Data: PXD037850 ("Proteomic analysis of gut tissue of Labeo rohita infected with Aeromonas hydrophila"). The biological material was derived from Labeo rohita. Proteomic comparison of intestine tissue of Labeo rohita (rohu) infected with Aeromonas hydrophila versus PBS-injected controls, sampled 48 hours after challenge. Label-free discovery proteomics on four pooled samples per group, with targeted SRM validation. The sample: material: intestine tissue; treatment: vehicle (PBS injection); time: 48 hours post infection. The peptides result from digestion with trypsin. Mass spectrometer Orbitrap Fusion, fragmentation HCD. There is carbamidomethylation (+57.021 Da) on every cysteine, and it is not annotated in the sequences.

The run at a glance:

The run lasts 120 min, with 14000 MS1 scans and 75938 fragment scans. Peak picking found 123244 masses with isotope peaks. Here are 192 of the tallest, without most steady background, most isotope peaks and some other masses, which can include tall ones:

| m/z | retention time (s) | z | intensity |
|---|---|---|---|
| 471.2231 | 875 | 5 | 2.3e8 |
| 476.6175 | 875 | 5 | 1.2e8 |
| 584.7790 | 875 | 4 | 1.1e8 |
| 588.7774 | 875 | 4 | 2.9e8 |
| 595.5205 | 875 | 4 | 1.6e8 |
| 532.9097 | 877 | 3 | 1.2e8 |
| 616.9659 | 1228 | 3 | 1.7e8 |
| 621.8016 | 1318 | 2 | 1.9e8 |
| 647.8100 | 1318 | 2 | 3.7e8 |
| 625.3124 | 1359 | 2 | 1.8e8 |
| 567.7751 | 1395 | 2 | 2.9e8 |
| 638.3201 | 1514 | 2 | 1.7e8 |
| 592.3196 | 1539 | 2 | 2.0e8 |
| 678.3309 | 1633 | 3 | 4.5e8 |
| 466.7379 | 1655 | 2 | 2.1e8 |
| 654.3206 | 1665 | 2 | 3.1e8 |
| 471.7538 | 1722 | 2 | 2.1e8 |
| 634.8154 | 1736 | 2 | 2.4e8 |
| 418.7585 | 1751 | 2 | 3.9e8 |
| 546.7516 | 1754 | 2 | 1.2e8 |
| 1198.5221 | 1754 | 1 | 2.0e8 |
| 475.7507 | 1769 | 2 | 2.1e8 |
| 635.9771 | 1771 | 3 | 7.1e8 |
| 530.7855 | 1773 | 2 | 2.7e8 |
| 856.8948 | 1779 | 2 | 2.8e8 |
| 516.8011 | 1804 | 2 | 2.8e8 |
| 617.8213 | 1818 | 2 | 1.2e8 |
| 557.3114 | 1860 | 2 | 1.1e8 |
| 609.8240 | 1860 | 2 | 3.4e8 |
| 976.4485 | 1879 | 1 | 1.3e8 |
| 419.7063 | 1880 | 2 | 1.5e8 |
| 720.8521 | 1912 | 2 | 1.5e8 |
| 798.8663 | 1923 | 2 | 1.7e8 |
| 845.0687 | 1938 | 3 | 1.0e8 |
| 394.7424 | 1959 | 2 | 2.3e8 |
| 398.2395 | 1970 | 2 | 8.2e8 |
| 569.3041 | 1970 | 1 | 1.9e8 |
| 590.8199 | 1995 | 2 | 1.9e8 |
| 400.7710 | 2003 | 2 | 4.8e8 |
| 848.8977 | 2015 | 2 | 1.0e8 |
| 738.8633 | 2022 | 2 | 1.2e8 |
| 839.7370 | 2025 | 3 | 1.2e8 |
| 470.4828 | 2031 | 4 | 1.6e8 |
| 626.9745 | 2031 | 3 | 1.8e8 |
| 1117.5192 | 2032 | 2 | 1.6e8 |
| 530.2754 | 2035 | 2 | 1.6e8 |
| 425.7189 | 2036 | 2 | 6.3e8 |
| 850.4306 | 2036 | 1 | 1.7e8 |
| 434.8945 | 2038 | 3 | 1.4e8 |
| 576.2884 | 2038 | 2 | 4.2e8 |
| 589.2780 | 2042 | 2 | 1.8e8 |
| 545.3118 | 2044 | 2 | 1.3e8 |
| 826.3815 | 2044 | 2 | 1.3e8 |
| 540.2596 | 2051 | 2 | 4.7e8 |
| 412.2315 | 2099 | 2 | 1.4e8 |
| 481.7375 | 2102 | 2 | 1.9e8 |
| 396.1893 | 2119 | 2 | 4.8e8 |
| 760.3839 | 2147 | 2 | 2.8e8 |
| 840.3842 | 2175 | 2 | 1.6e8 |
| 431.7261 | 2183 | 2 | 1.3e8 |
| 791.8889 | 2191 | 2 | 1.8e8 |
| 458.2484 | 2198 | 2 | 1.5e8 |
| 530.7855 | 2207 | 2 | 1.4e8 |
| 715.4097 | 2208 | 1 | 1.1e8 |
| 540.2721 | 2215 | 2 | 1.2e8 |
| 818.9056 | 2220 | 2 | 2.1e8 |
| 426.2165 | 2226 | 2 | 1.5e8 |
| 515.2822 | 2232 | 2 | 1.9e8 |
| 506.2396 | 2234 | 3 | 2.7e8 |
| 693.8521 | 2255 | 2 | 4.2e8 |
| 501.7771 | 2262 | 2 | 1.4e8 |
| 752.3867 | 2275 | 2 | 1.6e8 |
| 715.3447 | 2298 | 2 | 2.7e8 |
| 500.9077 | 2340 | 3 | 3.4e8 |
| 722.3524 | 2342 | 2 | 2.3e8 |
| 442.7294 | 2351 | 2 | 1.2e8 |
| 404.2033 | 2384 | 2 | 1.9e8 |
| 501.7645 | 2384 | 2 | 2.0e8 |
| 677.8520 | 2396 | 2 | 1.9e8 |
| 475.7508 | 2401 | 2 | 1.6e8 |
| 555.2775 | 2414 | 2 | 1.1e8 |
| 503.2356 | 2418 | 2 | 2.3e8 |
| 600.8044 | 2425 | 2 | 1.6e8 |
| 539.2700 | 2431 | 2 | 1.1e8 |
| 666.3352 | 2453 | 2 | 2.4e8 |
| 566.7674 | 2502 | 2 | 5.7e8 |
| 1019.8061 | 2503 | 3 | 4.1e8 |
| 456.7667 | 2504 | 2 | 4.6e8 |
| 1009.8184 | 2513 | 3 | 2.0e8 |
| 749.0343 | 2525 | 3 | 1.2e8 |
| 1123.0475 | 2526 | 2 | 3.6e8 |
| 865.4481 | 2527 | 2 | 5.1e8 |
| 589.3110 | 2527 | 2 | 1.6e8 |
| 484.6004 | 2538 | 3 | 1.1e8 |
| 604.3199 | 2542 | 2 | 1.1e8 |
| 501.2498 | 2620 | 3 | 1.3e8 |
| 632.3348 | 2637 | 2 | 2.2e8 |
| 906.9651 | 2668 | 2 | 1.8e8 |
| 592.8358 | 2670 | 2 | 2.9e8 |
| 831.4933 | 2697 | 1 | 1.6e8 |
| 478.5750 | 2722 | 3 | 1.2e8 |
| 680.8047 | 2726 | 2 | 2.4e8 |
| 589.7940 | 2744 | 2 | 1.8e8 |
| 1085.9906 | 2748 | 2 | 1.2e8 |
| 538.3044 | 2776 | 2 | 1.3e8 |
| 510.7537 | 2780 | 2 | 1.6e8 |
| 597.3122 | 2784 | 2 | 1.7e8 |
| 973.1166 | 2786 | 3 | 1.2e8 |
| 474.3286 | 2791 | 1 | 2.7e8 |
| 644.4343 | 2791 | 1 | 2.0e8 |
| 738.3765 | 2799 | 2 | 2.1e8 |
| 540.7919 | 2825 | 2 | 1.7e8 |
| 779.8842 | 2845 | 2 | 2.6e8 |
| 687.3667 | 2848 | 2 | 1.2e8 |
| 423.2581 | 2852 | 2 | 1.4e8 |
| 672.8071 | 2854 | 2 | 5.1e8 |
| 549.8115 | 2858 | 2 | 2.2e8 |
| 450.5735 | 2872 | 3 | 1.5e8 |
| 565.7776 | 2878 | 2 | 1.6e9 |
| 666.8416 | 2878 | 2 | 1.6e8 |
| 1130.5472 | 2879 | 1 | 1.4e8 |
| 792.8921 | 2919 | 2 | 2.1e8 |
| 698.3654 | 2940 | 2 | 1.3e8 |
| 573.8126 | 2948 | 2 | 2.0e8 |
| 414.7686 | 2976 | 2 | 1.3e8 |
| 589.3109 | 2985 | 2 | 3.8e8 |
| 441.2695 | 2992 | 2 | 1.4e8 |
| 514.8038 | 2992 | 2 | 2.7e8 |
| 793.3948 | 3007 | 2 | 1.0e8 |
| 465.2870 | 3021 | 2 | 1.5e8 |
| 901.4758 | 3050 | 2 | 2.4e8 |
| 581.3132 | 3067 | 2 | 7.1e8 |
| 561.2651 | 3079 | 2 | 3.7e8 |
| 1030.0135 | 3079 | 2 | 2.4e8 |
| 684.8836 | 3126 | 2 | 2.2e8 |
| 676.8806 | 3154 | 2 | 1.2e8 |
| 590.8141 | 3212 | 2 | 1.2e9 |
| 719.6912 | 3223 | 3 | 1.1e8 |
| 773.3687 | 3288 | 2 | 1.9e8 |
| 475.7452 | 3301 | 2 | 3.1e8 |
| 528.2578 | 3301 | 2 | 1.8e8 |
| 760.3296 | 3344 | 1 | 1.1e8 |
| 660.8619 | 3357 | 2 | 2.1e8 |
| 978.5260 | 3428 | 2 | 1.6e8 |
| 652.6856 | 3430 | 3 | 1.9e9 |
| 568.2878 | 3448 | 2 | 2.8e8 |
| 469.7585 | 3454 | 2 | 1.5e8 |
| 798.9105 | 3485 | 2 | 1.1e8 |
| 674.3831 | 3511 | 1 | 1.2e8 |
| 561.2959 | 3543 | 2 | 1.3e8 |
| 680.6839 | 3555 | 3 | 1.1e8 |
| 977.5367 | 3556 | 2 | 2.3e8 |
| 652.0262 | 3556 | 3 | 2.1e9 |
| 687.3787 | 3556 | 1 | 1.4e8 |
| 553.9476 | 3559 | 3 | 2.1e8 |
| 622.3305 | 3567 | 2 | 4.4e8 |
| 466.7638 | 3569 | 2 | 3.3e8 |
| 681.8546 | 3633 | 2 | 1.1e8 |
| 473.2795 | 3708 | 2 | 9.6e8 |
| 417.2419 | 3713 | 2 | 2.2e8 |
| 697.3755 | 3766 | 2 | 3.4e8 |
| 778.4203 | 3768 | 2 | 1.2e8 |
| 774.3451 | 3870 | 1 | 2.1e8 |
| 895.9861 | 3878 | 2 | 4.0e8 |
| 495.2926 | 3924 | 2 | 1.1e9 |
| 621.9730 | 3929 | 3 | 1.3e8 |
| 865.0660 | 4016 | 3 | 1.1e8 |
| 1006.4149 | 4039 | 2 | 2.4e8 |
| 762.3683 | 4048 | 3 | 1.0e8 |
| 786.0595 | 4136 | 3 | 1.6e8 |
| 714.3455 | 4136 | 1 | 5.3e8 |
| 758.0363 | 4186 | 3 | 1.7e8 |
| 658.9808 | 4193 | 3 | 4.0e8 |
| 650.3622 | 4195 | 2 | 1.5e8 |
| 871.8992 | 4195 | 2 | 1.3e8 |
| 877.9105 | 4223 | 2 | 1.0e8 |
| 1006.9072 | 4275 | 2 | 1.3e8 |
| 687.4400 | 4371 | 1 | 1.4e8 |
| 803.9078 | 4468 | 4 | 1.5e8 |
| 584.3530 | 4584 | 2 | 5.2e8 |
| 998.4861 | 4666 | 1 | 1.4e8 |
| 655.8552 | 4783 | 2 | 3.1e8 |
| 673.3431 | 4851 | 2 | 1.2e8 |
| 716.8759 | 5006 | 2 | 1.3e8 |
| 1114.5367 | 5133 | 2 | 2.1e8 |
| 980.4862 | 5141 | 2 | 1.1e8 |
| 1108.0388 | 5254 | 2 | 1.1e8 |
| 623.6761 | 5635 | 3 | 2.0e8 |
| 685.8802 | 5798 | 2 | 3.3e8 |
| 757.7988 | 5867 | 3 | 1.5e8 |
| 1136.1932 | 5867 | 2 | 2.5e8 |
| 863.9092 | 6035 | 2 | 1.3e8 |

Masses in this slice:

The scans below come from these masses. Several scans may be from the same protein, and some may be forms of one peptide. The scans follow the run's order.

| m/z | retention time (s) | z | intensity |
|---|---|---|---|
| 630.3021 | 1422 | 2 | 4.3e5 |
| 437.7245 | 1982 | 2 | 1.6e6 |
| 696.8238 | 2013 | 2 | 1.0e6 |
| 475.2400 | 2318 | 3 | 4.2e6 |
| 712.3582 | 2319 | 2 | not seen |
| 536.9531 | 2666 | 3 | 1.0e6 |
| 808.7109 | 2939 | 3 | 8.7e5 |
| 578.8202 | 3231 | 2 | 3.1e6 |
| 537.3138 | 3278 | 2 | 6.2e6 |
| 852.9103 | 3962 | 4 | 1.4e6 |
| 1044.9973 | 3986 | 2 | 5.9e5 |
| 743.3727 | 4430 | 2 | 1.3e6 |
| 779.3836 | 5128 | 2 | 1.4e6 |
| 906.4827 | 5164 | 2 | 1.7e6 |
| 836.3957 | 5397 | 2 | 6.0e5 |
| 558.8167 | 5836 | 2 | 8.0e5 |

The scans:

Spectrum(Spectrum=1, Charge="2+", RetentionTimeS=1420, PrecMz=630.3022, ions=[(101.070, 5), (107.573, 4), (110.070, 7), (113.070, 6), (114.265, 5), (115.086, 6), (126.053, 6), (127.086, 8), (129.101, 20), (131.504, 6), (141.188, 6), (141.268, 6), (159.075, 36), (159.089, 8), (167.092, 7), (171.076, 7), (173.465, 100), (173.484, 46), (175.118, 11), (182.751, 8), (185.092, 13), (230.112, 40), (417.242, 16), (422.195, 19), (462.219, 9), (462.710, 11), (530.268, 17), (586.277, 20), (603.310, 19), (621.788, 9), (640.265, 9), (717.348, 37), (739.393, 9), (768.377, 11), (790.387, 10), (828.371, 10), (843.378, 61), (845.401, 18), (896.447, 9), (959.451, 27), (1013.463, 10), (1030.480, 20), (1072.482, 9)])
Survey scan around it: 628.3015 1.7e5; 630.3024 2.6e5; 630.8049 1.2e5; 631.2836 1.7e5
Peptide call: TGAANQNADLER
Assignment confidence: secure, 99%
Source protein: Neuroblastoma-amplified sequence (ROHU_037030, A0A498M7L1)
Peaks accounted for: 175.12 (y1); 417.24 (y3); 603.31 (y5); 717.35 (y6); 845.40 (y7); 959.45 (y8); 1030.48 (y9); 159.08 (b2); 230.11 (b3); 586.28 (y5-NH3); 828.37 (y7-NH3); 1013.46 (y9-NH3); 640.27 (b7-NH3); 621.79 (precursor-NH3^2+); 101.07 (immonium Q)

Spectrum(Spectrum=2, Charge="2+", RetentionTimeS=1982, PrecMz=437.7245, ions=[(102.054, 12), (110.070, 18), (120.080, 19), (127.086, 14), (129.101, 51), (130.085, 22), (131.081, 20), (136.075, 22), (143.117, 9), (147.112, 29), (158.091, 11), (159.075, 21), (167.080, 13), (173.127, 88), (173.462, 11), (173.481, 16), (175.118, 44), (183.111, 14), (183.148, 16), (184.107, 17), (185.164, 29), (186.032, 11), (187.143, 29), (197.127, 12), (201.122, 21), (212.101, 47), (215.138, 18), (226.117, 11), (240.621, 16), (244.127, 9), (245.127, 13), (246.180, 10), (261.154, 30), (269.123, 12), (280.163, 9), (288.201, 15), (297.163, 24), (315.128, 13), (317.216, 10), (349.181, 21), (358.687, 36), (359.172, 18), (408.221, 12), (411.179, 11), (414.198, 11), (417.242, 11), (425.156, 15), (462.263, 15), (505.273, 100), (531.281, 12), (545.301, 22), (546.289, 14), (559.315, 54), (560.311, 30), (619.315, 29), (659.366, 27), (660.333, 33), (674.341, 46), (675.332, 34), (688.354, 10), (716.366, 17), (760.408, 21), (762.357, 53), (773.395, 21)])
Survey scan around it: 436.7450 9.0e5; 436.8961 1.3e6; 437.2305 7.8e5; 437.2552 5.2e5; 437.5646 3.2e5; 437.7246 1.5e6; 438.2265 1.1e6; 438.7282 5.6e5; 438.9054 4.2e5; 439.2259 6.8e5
Peptide call: TGPNPFNK
Assignment confidence: secure, 99%
Source protein: Alpha-adducin (ROHU_022132, A0A498N6U6)
Peaks accounted for: 147.11 (y1); 261.15 (y2); 408.22 (y3); 505.27 (y4); 619.32 (y5); 716.37 (y6); 358.69 (y6^2+); 773.40 (y7); 159.08 (b2); 129.10 (y1-H2O); 130.09 (y1-NH3); 244.13 (y2-NH3); 131.08 (a2); 269.12 (int. GPN); 359.17 (int. NPF); 120.08 (immonium F)

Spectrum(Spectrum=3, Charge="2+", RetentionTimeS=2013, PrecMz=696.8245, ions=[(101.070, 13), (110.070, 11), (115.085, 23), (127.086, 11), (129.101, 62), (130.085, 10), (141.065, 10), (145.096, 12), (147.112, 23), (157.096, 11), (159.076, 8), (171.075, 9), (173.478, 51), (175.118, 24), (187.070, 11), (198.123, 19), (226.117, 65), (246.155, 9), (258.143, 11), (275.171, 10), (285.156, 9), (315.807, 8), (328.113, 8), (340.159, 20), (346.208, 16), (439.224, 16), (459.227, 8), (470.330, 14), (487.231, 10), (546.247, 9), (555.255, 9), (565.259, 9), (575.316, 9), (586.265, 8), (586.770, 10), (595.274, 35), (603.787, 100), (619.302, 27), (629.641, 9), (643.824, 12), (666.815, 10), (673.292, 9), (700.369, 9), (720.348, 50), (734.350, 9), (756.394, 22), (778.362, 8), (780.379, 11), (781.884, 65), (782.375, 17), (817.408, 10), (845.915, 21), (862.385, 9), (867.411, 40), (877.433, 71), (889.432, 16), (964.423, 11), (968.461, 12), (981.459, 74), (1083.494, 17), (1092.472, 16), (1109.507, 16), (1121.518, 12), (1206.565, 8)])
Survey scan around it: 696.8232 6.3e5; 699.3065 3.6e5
Peptide call: ADPQNFTGTDAQK
Assignment confidence: secure, 99%
Source protein: Beta-hexosaminidase (H4Q32_002859, A0ABQ8MP34)
Peaks accounted for: 147.11 (y1); 275.17 (y2); 346.21 (y3); 619.30 (y6); 720.35 (y7); 867.41 (y8); 981.46 (y9); 1109.51 (y10); 555.26 (y10^2+); 1206.57 (y11); 603.79 (y11^2+); 187.07 (b2); 673.29 (b6); 129.10 (y1-H2O); 130.09 (y1-NH3); 258.14 (y2-NH3); 964.42 (y9-NH3); 595.27 (y11-NH3^2+); 159.08 (a2); 340.16 (int. PQN); 101.07 (immonium Q)

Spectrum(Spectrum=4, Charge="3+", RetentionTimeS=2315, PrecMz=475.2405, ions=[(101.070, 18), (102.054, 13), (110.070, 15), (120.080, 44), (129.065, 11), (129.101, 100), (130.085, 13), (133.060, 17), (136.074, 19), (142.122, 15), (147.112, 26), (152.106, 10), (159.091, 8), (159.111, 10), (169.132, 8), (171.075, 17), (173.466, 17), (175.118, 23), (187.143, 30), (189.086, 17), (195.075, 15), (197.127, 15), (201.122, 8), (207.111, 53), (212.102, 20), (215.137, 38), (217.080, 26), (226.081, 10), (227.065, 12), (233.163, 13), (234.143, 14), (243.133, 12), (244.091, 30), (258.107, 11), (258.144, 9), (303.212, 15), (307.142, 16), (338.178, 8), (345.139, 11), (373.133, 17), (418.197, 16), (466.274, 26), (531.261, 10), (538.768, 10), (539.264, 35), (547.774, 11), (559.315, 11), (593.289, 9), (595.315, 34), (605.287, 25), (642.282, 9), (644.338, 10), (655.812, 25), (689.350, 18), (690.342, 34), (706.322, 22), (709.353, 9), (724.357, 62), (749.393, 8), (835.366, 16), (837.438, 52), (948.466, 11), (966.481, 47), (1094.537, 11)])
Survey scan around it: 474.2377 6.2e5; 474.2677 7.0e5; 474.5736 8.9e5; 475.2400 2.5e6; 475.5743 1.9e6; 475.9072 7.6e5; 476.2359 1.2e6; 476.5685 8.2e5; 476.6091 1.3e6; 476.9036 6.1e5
Peptide call: LTDQELEEYRK
Assignment confidence: secure, 99%
Source protein: Alpha-adducin (ROHU_022132, A0A498N6U6)
Peaks accounted for: 147.11 (y1); 303.21 (y2); 466.27 (y3); 595.32 (y4); 724.36 (y5); 837.44 (y6); 966.48 (y7); 1094.54 (y8); 547.77 (y8^2+); 605.29 (y9^2+); 655.81 (y10^2+); 215.14 (b2); 129.10 (y1-H2O); 130.09 (y1-NH3); 948.47 (y7-H2O); 538.77 (y8-H2O^2+); 539.26 (y8-NH3^2+); 197.13 (b2-H2O); 187.14 (a2); 345.14 (int. TDQ); 373.13 (int. DQE); 101.07 (immonium Q); 102.05 (immonium E); 136.07 (immonium Y)

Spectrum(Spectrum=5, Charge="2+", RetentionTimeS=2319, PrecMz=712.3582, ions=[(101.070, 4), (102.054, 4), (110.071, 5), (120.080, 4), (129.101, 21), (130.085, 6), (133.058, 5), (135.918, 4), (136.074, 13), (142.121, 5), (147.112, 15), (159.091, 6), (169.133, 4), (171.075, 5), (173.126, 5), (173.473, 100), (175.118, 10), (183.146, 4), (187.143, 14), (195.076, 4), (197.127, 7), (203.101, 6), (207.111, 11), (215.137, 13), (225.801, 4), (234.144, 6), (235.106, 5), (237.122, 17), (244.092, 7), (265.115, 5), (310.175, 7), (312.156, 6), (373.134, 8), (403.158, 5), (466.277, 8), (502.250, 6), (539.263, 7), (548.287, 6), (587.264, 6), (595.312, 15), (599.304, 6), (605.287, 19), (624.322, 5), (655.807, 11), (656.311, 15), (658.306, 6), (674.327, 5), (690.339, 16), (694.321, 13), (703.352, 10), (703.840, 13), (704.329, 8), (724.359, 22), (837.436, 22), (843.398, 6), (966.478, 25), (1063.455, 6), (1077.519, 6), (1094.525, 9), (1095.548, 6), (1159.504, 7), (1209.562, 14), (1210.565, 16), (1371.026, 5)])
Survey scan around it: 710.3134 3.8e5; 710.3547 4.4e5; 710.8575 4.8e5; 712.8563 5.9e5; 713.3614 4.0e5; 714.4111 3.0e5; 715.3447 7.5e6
The same neutral mass as scan 4, in a different charge state and at about the same time. Recurring here: that scan's y3, y4, y5, y6, y7, y8, y9^2+ and y10^2+.
Peptide call: LTDQELEEYRK
Assignment confidence: secure, 99%
Source protein: Alpha-adducin (ROHU_022132, A0A498N6U6)
Peaks accounted for: 147.11 (y1); 466.28 (y3); 595.31 (y4); 724.36 (y5); 837.44 (y6); 966.48 (y7); 1094.53 (y8); 1209.56 (y9); 605.29 (y9^2+); 655.81 (y10^2+); 215.14 (b2); 587.26 (b5); 129.10 (y1-H2O); 130.09 (y1-NH3); 1077.52 (y8-NH3); 539.26 (y8-NH3^2+); 197.13 (b2-H2O); 312.16 (b3-H2O); 187.14 (a2); 703.35 (precursor-H2O^2+); 703.84 (precursor-NH3^2+); 373.13 (int. DQE); 101.07 (immonium Q); 102.05 (immonium E); 136.07 (immonium Y); 656.31 (y10^2+ iso1); 1210.57 (y9 iso1)

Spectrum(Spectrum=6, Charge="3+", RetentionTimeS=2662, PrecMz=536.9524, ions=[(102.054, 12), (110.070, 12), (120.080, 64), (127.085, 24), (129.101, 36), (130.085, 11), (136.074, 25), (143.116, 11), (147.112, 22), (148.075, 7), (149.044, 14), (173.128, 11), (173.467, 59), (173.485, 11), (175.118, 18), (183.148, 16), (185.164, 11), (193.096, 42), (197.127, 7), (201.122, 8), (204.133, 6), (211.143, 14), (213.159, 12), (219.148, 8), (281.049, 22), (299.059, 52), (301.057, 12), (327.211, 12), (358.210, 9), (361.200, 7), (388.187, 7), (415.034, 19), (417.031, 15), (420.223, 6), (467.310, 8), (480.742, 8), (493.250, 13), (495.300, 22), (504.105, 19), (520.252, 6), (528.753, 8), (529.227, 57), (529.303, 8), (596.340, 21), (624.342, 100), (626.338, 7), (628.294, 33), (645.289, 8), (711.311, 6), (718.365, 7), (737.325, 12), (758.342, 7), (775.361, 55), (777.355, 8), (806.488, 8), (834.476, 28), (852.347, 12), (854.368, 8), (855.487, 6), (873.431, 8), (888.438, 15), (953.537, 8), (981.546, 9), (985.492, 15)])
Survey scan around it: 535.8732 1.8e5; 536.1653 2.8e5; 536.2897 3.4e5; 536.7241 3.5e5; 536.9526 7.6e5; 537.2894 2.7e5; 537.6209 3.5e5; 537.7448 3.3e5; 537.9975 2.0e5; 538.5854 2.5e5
Peptide call: RGIPAEPLFVGHCR
Assignment confidence: secure, 99%
Source protein: Beta-hexosaminidase (H4Q32_002859, A0ABQ8MP34)
Peaks accounted for: 175.12 (y1); 529.23 (y4); 628.29 (y5); 775.36 (y6); 388.19 (y6^2+); 888.44 (y7); 985.49 (y8); 493.25 (y8^2+); 327.21 (b3); 495.30 (b5); 624.34 (b6); 361.20 (b7^2+); 834.48 (b8); 981.55 (b9); 758.34 (y6-NH3); 806.49 (a8); 183.15 (int. IP-CO); 211.14 (int. IP); 358.21 (int. PLF); 102.05 (immonium E); 110.07 (immonium H); 120.08 (immonium F)

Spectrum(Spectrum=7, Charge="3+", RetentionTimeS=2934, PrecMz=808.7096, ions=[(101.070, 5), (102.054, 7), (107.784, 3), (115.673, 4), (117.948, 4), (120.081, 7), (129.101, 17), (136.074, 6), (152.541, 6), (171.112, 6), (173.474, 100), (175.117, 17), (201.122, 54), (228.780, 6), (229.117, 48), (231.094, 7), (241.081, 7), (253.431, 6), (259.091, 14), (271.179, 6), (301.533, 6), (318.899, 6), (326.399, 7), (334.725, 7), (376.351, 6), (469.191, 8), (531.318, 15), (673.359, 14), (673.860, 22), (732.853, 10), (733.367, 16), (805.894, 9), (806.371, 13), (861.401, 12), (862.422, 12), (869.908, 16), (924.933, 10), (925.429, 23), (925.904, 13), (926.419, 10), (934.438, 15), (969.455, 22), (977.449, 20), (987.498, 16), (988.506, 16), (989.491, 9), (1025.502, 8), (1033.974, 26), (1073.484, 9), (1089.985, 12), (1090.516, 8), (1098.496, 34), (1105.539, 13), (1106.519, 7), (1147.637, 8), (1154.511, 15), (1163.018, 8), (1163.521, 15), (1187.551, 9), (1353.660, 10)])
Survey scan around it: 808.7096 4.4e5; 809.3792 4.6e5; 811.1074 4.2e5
Peptide call: VEEEAQQEQTFKDESDAATLR
Assignment confidence: secure, 99%
Source protein: Alpha-adducin (ROHU_022132, A0A498N6U6)
Peaks accounted for: 175.12 (y1); 531.32 (y5); 862.42 (y8); 977.45 (y9); 1105.54 (y10); 1353.66 (y12); 869.91 (y15^2+); 969.46 (y17^2+); 1033.97 (y18^2+); 1098.50 (y19^2+); 1163.02 (y20^2+); 229.12 (b2); 271.18 (y2-NH3); 732.85 (y13-NH3^2+); 861.40 (y15-NH3^2+); 924.93 (y16-H2O^2+); 925.43 (y16-NH3^2+); 1089.99 (y19-NH3^2+); 1154.51 (y20-NH3^2+); 469.19 (b4-H2O); 201.12 (a2); 231.09 (int. EE-CO); 241.08 (int. EE-H2O); 259.09 (int. EE); 101.07 (immonium Q); 102.05 (immonium E); 120.08 (immonium F); 1163.52 (y20^2+ iso1)

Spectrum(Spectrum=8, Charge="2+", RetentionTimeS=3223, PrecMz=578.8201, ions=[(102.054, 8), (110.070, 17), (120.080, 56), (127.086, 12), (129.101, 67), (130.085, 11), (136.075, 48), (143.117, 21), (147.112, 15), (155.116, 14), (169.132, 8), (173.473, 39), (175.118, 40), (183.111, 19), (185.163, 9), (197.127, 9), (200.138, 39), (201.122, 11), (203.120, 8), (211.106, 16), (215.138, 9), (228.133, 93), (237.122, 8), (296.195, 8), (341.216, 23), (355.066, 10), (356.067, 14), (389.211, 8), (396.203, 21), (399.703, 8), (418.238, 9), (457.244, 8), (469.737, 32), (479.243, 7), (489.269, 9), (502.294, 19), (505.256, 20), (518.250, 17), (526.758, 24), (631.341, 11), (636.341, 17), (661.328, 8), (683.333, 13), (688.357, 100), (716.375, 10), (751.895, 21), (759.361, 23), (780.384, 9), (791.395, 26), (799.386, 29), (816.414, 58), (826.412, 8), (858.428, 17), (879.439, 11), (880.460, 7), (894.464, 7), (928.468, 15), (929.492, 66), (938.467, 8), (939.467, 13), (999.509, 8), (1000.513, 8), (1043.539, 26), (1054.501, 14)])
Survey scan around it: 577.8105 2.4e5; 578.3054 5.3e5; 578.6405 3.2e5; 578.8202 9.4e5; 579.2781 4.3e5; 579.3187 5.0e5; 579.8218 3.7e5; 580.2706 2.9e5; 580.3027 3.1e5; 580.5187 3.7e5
Peptide call: INLQGEIVDR
Assignment confidence: secure, 99%
Source protein: Alpha-adducin (ROHU_022132, A0A498N6U6)
Peaks accounted for: 175.12 (y1); 389.21 (y3); 502.29 (y4); 631.34 (y5); 688.36 (y6); 816.41 (y7); 929.49 (y8); 1043.54 (y9); 228.13 (b2); 341.22 (b3); 799.39 (y7-NH3); 399.70 (y7-H2O^2+); 211.11 (b2-NH3); 200.14 (a2); 102.05 (immonium E)

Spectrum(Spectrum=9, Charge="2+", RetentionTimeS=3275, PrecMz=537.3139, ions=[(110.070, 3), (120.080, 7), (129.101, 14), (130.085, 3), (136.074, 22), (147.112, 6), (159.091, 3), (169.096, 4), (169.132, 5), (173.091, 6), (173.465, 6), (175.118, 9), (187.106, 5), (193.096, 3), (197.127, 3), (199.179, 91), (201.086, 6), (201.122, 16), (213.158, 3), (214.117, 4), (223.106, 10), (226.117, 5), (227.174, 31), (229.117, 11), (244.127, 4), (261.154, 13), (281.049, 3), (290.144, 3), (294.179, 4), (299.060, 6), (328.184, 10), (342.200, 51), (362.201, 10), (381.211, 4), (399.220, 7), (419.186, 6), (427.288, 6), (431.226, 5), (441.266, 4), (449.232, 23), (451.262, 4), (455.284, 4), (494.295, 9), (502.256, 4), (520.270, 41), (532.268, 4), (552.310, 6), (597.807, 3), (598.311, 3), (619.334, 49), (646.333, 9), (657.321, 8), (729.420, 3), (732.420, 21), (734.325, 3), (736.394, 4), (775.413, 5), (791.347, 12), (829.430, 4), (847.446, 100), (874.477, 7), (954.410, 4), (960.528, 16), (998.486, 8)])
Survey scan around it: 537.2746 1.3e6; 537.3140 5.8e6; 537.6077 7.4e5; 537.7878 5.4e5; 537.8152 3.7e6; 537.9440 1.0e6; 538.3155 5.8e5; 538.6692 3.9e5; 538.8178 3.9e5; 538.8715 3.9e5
Peptide call: LLDIVASTNK
Assignment confidence: secure, 99%
Source protein: Beta-hexosaminidase (H4Q32_002859, A0ABQ8MP34)
Peaks accounted for: 147.11 (y1); 261.15 (y2); 362.20 (y3); 449.23 (y4); 520.27 (y5); 619.33 (y6); 732.42 (y7); 847.45 (y8); 960.53 (y9); 227.17 (b2); 342.20 (b3); 455.28 (b4); 129.10 (y1-H2O); 130.09 (y1-NH3); 244.13 (y2-NH3); 431.23 (y4-H2O); 502.26 (y5-H2O); 829.43 (y8-H2O); 199.18 (a2); 427.29 (a4); 201.12 (int. LD-CO); 213.16 (int. IV); 229.12 (int. LD); 328.18 (int. DIV); 399.22 (int. DIVA); 441.27 (int. LDIV)

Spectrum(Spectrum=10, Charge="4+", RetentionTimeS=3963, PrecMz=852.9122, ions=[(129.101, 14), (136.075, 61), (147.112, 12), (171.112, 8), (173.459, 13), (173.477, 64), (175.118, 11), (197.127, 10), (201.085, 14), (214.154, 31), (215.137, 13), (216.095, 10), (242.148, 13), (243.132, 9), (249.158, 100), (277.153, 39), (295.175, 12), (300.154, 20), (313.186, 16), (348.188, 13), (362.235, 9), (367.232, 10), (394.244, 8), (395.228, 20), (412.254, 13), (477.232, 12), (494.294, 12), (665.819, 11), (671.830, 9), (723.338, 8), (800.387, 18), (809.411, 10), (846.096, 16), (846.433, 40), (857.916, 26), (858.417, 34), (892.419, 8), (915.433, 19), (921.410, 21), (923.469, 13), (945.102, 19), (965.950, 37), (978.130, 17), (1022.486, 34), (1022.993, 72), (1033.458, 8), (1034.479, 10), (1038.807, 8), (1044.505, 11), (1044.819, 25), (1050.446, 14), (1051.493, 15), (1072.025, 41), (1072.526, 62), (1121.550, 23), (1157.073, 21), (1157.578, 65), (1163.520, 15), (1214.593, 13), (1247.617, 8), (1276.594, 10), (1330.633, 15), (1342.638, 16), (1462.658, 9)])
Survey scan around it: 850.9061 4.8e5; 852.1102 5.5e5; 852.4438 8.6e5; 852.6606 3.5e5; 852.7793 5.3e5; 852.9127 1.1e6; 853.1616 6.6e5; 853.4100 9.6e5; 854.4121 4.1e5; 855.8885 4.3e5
Peptide call: YLAEVASGEDRTETITNSQGAYQDAFDISKK with an M+1 precursor
Assignment confidence: probable, 85%
Next best: other [outside chance, 15%]
Source protein: 14-3-3 zeta delta-like protein (ROHU_012407, A0A498MCA2)
Peaks accounted for: 147.11 (y1); 362.24 (y3); 923.47 (y8); 1214.59 (y10); 1342.64 (y12); 671.83 (y12^2+); 277.15 (b2); 348.19 (b3); 477.23 (b4); 129.10 (y1-H2O); 249.16 (a2); 216.10 (int. ASG); 300.15 (int. AEV); 136.08 (immonium Y)

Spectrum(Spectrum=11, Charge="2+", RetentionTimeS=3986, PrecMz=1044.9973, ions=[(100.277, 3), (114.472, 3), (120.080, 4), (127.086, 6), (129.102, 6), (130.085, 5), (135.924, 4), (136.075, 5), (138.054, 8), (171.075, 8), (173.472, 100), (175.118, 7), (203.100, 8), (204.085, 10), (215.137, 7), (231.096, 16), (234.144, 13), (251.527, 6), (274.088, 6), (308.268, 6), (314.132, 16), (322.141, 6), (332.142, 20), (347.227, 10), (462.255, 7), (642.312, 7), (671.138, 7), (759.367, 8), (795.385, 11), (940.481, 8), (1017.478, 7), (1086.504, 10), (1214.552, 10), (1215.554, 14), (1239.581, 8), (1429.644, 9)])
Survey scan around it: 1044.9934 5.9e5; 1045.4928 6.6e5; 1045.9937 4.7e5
Peptide call: TETITNSQGAYQDAFDISK
Assignment confidence: probable, 90%
Source protein: 14-3-3 zeta delta-like protein (ROHU_012407, A0A498MCA2)
Peaks accounted for: 234.14 (y2); 347.23 (y3); 462.26 (y4); 795.39 (y7); 1086.50 (y9); 1214.55 (y11); 1429.64 (y13); 231.10 (b2); 332.14 (b3); 129.10 (y1-H2O); 130.09 (y1-NH3); 314.13 (b3-H2O); 642.31 (b6-H2O); 203.10 (a2); 120.08 (immonium F); 136.08 (immonium Y); 1215.55 (y11 iso1)

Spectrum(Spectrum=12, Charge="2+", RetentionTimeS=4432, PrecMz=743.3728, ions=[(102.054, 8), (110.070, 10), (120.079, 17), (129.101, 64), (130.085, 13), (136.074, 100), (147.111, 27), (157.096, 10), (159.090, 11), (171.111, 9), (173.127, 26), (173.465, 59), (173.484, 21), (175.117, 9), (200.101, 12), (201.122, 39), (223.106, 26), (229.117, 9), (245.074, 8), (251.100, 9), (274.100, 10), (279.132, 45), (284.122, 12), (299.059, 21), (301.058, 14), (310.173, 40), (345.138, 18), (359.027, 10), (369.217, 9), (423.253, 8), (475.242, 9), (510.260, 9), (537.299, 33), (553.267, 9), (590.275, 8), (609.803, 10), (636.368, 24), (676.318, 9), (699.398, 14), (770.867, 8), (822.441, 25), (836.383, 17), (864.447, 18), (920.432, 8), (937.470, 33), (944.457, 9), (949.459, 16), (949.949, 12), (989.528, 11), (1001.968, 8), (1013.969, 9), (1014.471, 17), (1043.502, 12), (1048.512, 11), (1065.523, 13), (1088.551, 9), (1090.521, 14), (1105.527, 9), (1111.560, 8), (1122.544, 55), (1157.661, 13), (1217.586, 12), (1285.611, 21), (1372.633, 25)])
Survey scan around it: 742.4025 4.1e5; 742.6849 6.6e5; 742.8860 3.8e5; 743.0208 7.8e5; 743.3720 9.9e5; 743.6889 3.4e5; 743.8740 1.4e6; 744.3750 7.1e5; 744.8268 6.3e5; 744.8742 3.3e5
Peptide call: ISYGQDWVNIYK
Assignment confidence: secure, 99%
Source protein: Beta-hexosaminidase (H4Q32_002859, A0ABQ8MP34)
Peaks accounted for: 147.11 (y1); 310.17 (y2); 423.25 (y3); 537.30 (y4); 636.37 (y5); 822.44 (y6); 937.47 (y7); 1065.52 (y8); 1122.54 (y9); 1285.61 (y10); 1372.63 (y11); 201.12 (b2); 129.10 (y1-H2O); 130.09 (y1-NH3); 920.43 (y7-NH3); 1048.51 (y8-NH3); 1105.53 (y9-NH3); 553.27 (y9-NH3^2+); 173.13 (a2); 223.11 (int. SY-CO); 251.10 (int. SY); 136.07 (immonium Y); 159.09 (immonium W)
Probable co-eluting peptide: ELHLDNNILTVVPSGLPEHK [z=3] - 510.26 (y4); 836.38 (b7); 864.45 (y8); 949.46 (b8)

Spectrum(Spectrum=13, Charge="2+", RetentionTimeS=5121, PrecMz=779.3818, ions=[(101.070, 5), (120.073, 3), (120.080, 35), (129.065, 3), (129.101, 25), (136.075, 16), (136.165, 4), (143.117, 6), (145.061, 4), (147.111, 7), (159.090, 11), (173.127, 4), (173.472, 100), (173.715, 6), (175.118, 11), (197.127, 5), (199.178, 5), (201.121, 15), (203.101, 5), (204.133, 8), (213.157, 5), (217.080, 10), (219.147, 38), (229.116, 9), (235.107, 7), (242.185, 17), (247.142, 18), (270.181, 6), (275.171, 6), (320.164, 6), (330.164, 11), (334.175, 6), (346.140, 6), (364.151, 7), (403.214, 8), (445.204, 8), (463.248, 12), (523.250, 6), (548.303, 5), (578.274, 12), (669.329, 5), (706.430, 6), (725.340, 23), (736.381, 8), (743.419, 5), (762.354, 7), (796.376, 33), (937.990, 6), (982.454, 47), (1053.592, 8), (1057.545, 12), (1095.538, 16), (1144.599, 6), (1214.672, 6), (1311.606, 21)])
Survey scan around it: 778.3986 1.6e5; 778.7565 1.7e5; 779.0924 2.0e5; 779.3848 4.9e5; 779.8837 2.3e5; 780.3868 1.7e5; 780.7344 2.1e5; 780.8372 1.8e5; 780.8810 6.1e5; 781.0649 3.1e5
Peptide call: VFSELWAFDSTAGK
Assignment confidence: secure, 99%
Source protein: BPTI/Kunitz inhibitor domain-containing protein (H4Q32_022570, A0ABQ8MAS0)
Peaks accounted for: 147.11 (y1); 204.13 (y2); 275.17 (y3); 463.25 (y5); 578.27 (y6); 725.34 (y7); 796.38 (y8); 982.45 (y9); 1095.54 (y10); 1311.61 (y12); 247.14 (b2); 334.18 (b3); 129.10 (y1-H2O); 445.20 (b4-H2O); 219.15 (a2); 101.07 (int. AG-CO); 129.07 (int. AG); 217.08 (int. SE); 235.11 (int. FS); 330.16 (int. SEL); 364.15 (int. FSE); 120.08 (immonium F); 159.09 (immonium W)

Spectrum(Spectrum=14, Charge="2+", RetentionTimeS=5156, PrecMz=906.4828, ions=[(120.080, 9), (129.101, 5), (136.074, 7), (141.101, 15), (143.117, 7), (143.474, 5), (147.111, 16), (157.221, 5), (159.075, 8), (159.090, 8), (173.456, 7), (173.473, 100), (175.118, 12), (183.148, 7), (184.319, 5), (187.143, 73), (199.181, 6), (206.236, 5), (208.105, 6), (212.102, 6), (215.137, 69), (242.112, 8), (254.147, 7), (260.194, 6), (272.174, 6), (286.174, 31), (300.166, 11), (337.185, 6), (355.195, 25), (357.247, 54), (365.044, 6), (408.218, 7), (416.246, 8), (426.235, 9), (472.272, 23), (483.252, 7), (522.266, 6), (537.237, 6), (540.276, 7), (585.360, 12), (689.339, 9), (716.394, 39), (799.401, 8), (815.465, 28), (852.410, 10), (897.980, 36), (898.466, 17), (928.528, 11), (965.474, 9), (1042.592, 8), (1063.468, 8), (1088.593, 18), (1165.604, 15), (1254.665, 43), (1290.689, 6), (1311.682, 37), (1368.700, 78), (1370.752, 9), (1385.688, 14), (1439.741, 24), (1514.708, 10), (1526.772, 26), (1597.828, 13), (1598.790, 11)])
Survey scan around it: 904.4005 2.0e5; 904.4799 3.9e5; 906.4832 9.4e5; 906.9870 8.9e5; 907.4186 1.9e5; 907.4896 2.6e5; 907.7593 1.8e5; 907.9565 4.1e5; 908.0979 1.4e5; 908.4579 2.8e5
Peptide call: TLASAGGPDNLVMLDPLK
Assignment confidence: secure, 99%
Source protein: Alpha-adducin (ROHU_022132, A0A498N6U6)
Peaks accounted for: 147.11 (y1); 260.19 (y2); 357.25 (y3); 472.27 (y4); 585.36 (y5); 716.39 (y6); 815.47 (y7); 1042.59 (y9); 1254.67 (y11); 1311.68 (y12); 1368.70 (y13); 1439.74 (y14); 1526.77 (y15); 1597.83 (y16); 799.40 (y16^2+); 215.14 (b2); 286.17 (b3); 129.10 (y1-H2O); 355.20 (b4-H2O); 426.24 (b5-H2O); 483.25 (b6-H2O); 540.28 (b7-H2O); 187.14 (a2); 159.08 (int. AS); 212.10 (int. GGP)

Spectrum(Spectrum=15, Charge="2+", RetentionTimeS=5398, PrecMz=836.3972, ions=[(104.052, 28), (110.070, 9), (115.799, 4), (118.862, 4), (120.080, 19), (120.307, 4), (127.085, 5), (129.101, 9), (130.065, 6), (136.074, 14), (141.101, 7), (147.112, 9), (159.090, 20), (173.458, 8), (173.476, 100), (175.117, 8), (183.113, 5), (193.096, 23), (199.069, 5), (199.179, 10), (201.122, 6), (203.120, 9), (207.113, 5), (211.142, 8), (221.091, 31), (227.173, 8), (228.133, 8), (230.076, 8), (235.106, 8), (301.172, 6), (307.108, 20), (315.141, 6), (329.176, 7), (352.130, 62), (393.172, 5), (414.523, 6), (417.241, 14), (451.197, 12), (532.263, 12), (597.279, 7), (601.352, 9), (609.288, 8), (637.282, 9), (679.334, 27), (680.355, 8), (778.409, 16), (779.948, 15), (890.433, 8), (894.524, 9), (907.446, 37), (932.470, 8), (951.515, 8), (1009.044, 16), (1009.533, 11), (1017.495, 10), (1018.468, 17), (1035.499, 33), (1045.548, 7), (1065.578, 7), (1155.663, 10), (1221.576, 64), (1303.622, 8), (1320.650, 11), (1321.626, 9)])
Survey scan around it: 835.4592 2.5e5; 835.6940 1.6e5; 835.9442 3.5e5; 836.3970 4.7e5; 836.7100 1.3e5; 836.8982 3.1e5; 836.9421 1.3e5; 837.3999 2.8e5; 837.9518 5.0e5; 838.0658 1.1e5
Peptide call: GYMVWQEVFDNGVK
Assignment confidence: secure, 99%
Source protein: Beta-hexosaminidase (H4Q32_002859, A0ABQ8MP34)
Peaks accounted for: 147.11 (y1); 417.24 (y4); 532.26 (y5); 679.33 (y6); 778.41 (y7); 907.45 (y8); 1035.50 (y9); 1221.58 (y10); 1320.65 (y11); 221.09 (b2); 352.13 (b3); 451.20 (b4); 637.28 (b5); 129.10 (y1-H2O); 1017.50 (y9-H2O); 1018.47 (y9-NH3); 1303.62 (y11-NH3); 193.10 (a2); 230.08 (int. DN); 315.14 (int. WQ); 104.05 (immonium M); 120.08 (immonium F); 136.07 (immonium Y); 159.09 (immonium W)

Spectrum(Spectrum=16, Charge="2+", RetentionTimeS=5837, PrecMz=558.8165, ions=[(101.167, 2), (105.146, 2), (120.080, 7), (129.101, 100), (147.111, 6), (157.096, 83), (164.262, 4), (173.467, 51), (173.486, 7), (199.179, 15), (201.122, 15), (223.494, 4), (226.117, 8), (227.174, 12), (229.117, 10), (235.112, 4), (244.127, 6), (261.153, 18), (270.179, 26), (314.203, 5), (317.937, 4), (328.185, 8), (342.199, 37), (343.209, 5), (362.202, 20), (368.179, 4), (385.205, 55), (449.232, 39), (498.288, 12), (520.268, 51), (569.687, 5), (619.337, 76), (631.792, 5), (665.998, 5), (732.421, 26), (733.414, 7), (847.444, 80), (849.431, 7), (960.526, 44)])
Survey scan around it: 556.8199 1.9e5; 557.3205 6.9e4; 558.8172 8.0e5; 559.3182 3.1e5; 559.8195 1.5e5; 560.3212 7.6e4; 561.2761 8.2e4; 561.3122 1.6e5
Against scan 9, this peptide measures about 43.01 Da heavier. Shared peaks include scan 9's y2, y3, y4, y5, y6, y7, y8 and y9. Shifted by that mass: scan 9's b2 to 270.18, b3 to 385.21, b4 to 498.29.
Peptide call: (+43.01)-LLDIVASTNK
Assignment confidence: probable, 90%
Source protein: Beta-hexosaminidase (H4Q32_002859, A0ABQ8MP34)
Peaks accounted for: 147.11 (y1); 261.15 (y2); 362.20 (y3); 449.23 (y4); 520.27 (y5); 619.34 (y6); 732.42 (y7); 847.44 (y8); 960.53 (y9); 157.10 (b1); 270.18 (b2); 385.21 (b3); 498.29 (b4); 244.13 (y2-NH3); 129.10 (a1); 201.12 (int. LD-CO); 229.12 (int. LD); 328.19 (int. DIV); 342.20 (int. LDI)

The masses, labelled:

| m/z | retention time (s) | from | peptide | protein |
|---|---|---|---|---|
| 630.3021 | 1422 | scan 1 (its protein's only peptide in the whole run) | TGAANQNADLER | Neuroblastoma-amplified sequence (A0A498M7L1) (rests on one peptide) |
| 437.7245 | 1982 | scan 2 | TGPNPFNK | Alpha-adducin (A0A498N6U6) |
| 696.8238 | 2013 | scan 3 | ADPQNFTGTDAQK | Beta-hexosaminidase (A0ABQ8MP34) |
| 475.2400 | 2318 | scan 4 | LTDQELEEYRK | Alpha-adducin (A0A498N6U6) |
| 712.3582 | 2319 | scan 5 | LTDQELEEYRK | Alpha-adducin (A0A498N6U6) |
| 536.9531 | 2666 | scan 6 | RGIPAEPLFVGHCR | Beta-hexosaminidase (A0ABQ8MP34) |
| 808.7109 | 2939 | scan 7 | VEEEAQQEQTFKDESDAATLR | Alpha-adducin (A0A498N6U6) |
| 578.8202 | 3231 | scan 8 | INLQGEIVDR | Alpha-adducin (A0A498N6U6) |
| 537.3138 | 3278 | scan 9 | LLDIVASTNK | Beta-hexosaminidase (A0ABQ8MP34) |
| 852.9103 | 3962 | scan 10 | YLAEVASGEDRTETITNSQGAYQDAFDISKK with an M+1 precursor | 14-3-3 zeta delta-like protein (A0A498MCA2) |
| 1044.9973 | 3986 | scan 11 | TETITNSQGAYQDAFDISK | 14-3-3 zeta delta-like protein (A0A498MCA2) |
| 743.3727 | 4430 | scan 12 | ISYGQDWVNIYK | Beta-hexosaminidase (A0ABQ8MP34) |
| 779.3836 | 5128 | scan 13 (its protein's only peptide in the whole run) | VFSELWAFDSTAGK | BPTI/Kunitz inhibitor domain-containing protein (A0ABQ8MAS0) (rests on one peptide) |
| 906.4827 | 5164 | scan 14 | TLASAGGPDNLVMLDPLK | Alpha-adducin (A0A498N6U6) |
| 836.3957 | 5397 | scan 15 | GYMVWQEVFDNGVK | Beta-hexosaminidase (A0ABQ8MP34) |
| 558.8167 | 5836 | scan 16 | (+43.01)-LLDIVASTNK | Beta-hexosaminidase (A0ABQ8MP34) |

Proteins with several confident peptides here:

- Scans 2, 4, 5, 7, 8 and 14: 5 peptides of Alpha-adducin (ROHU_022132, A0A498N6U6). These scans cover residues 219-228, 350-367, 593-611 and 749-769 of its 850 residues.
- Scans 3, 6, 9, 12, 15 and 16: 5 peptides of Beta-hexosaminidase (H4Q32_002859, A0ABQ8MP34). These scans cover residues 355-378, 474-498 and 559-572 of its 578 residues.
- Scans 10 and 11: 2 peptides of 14-3-3 zeta delta-like protein (ROHU_012407, A0A498MCA2). These scans cover residues 128-158 of its 245 residues.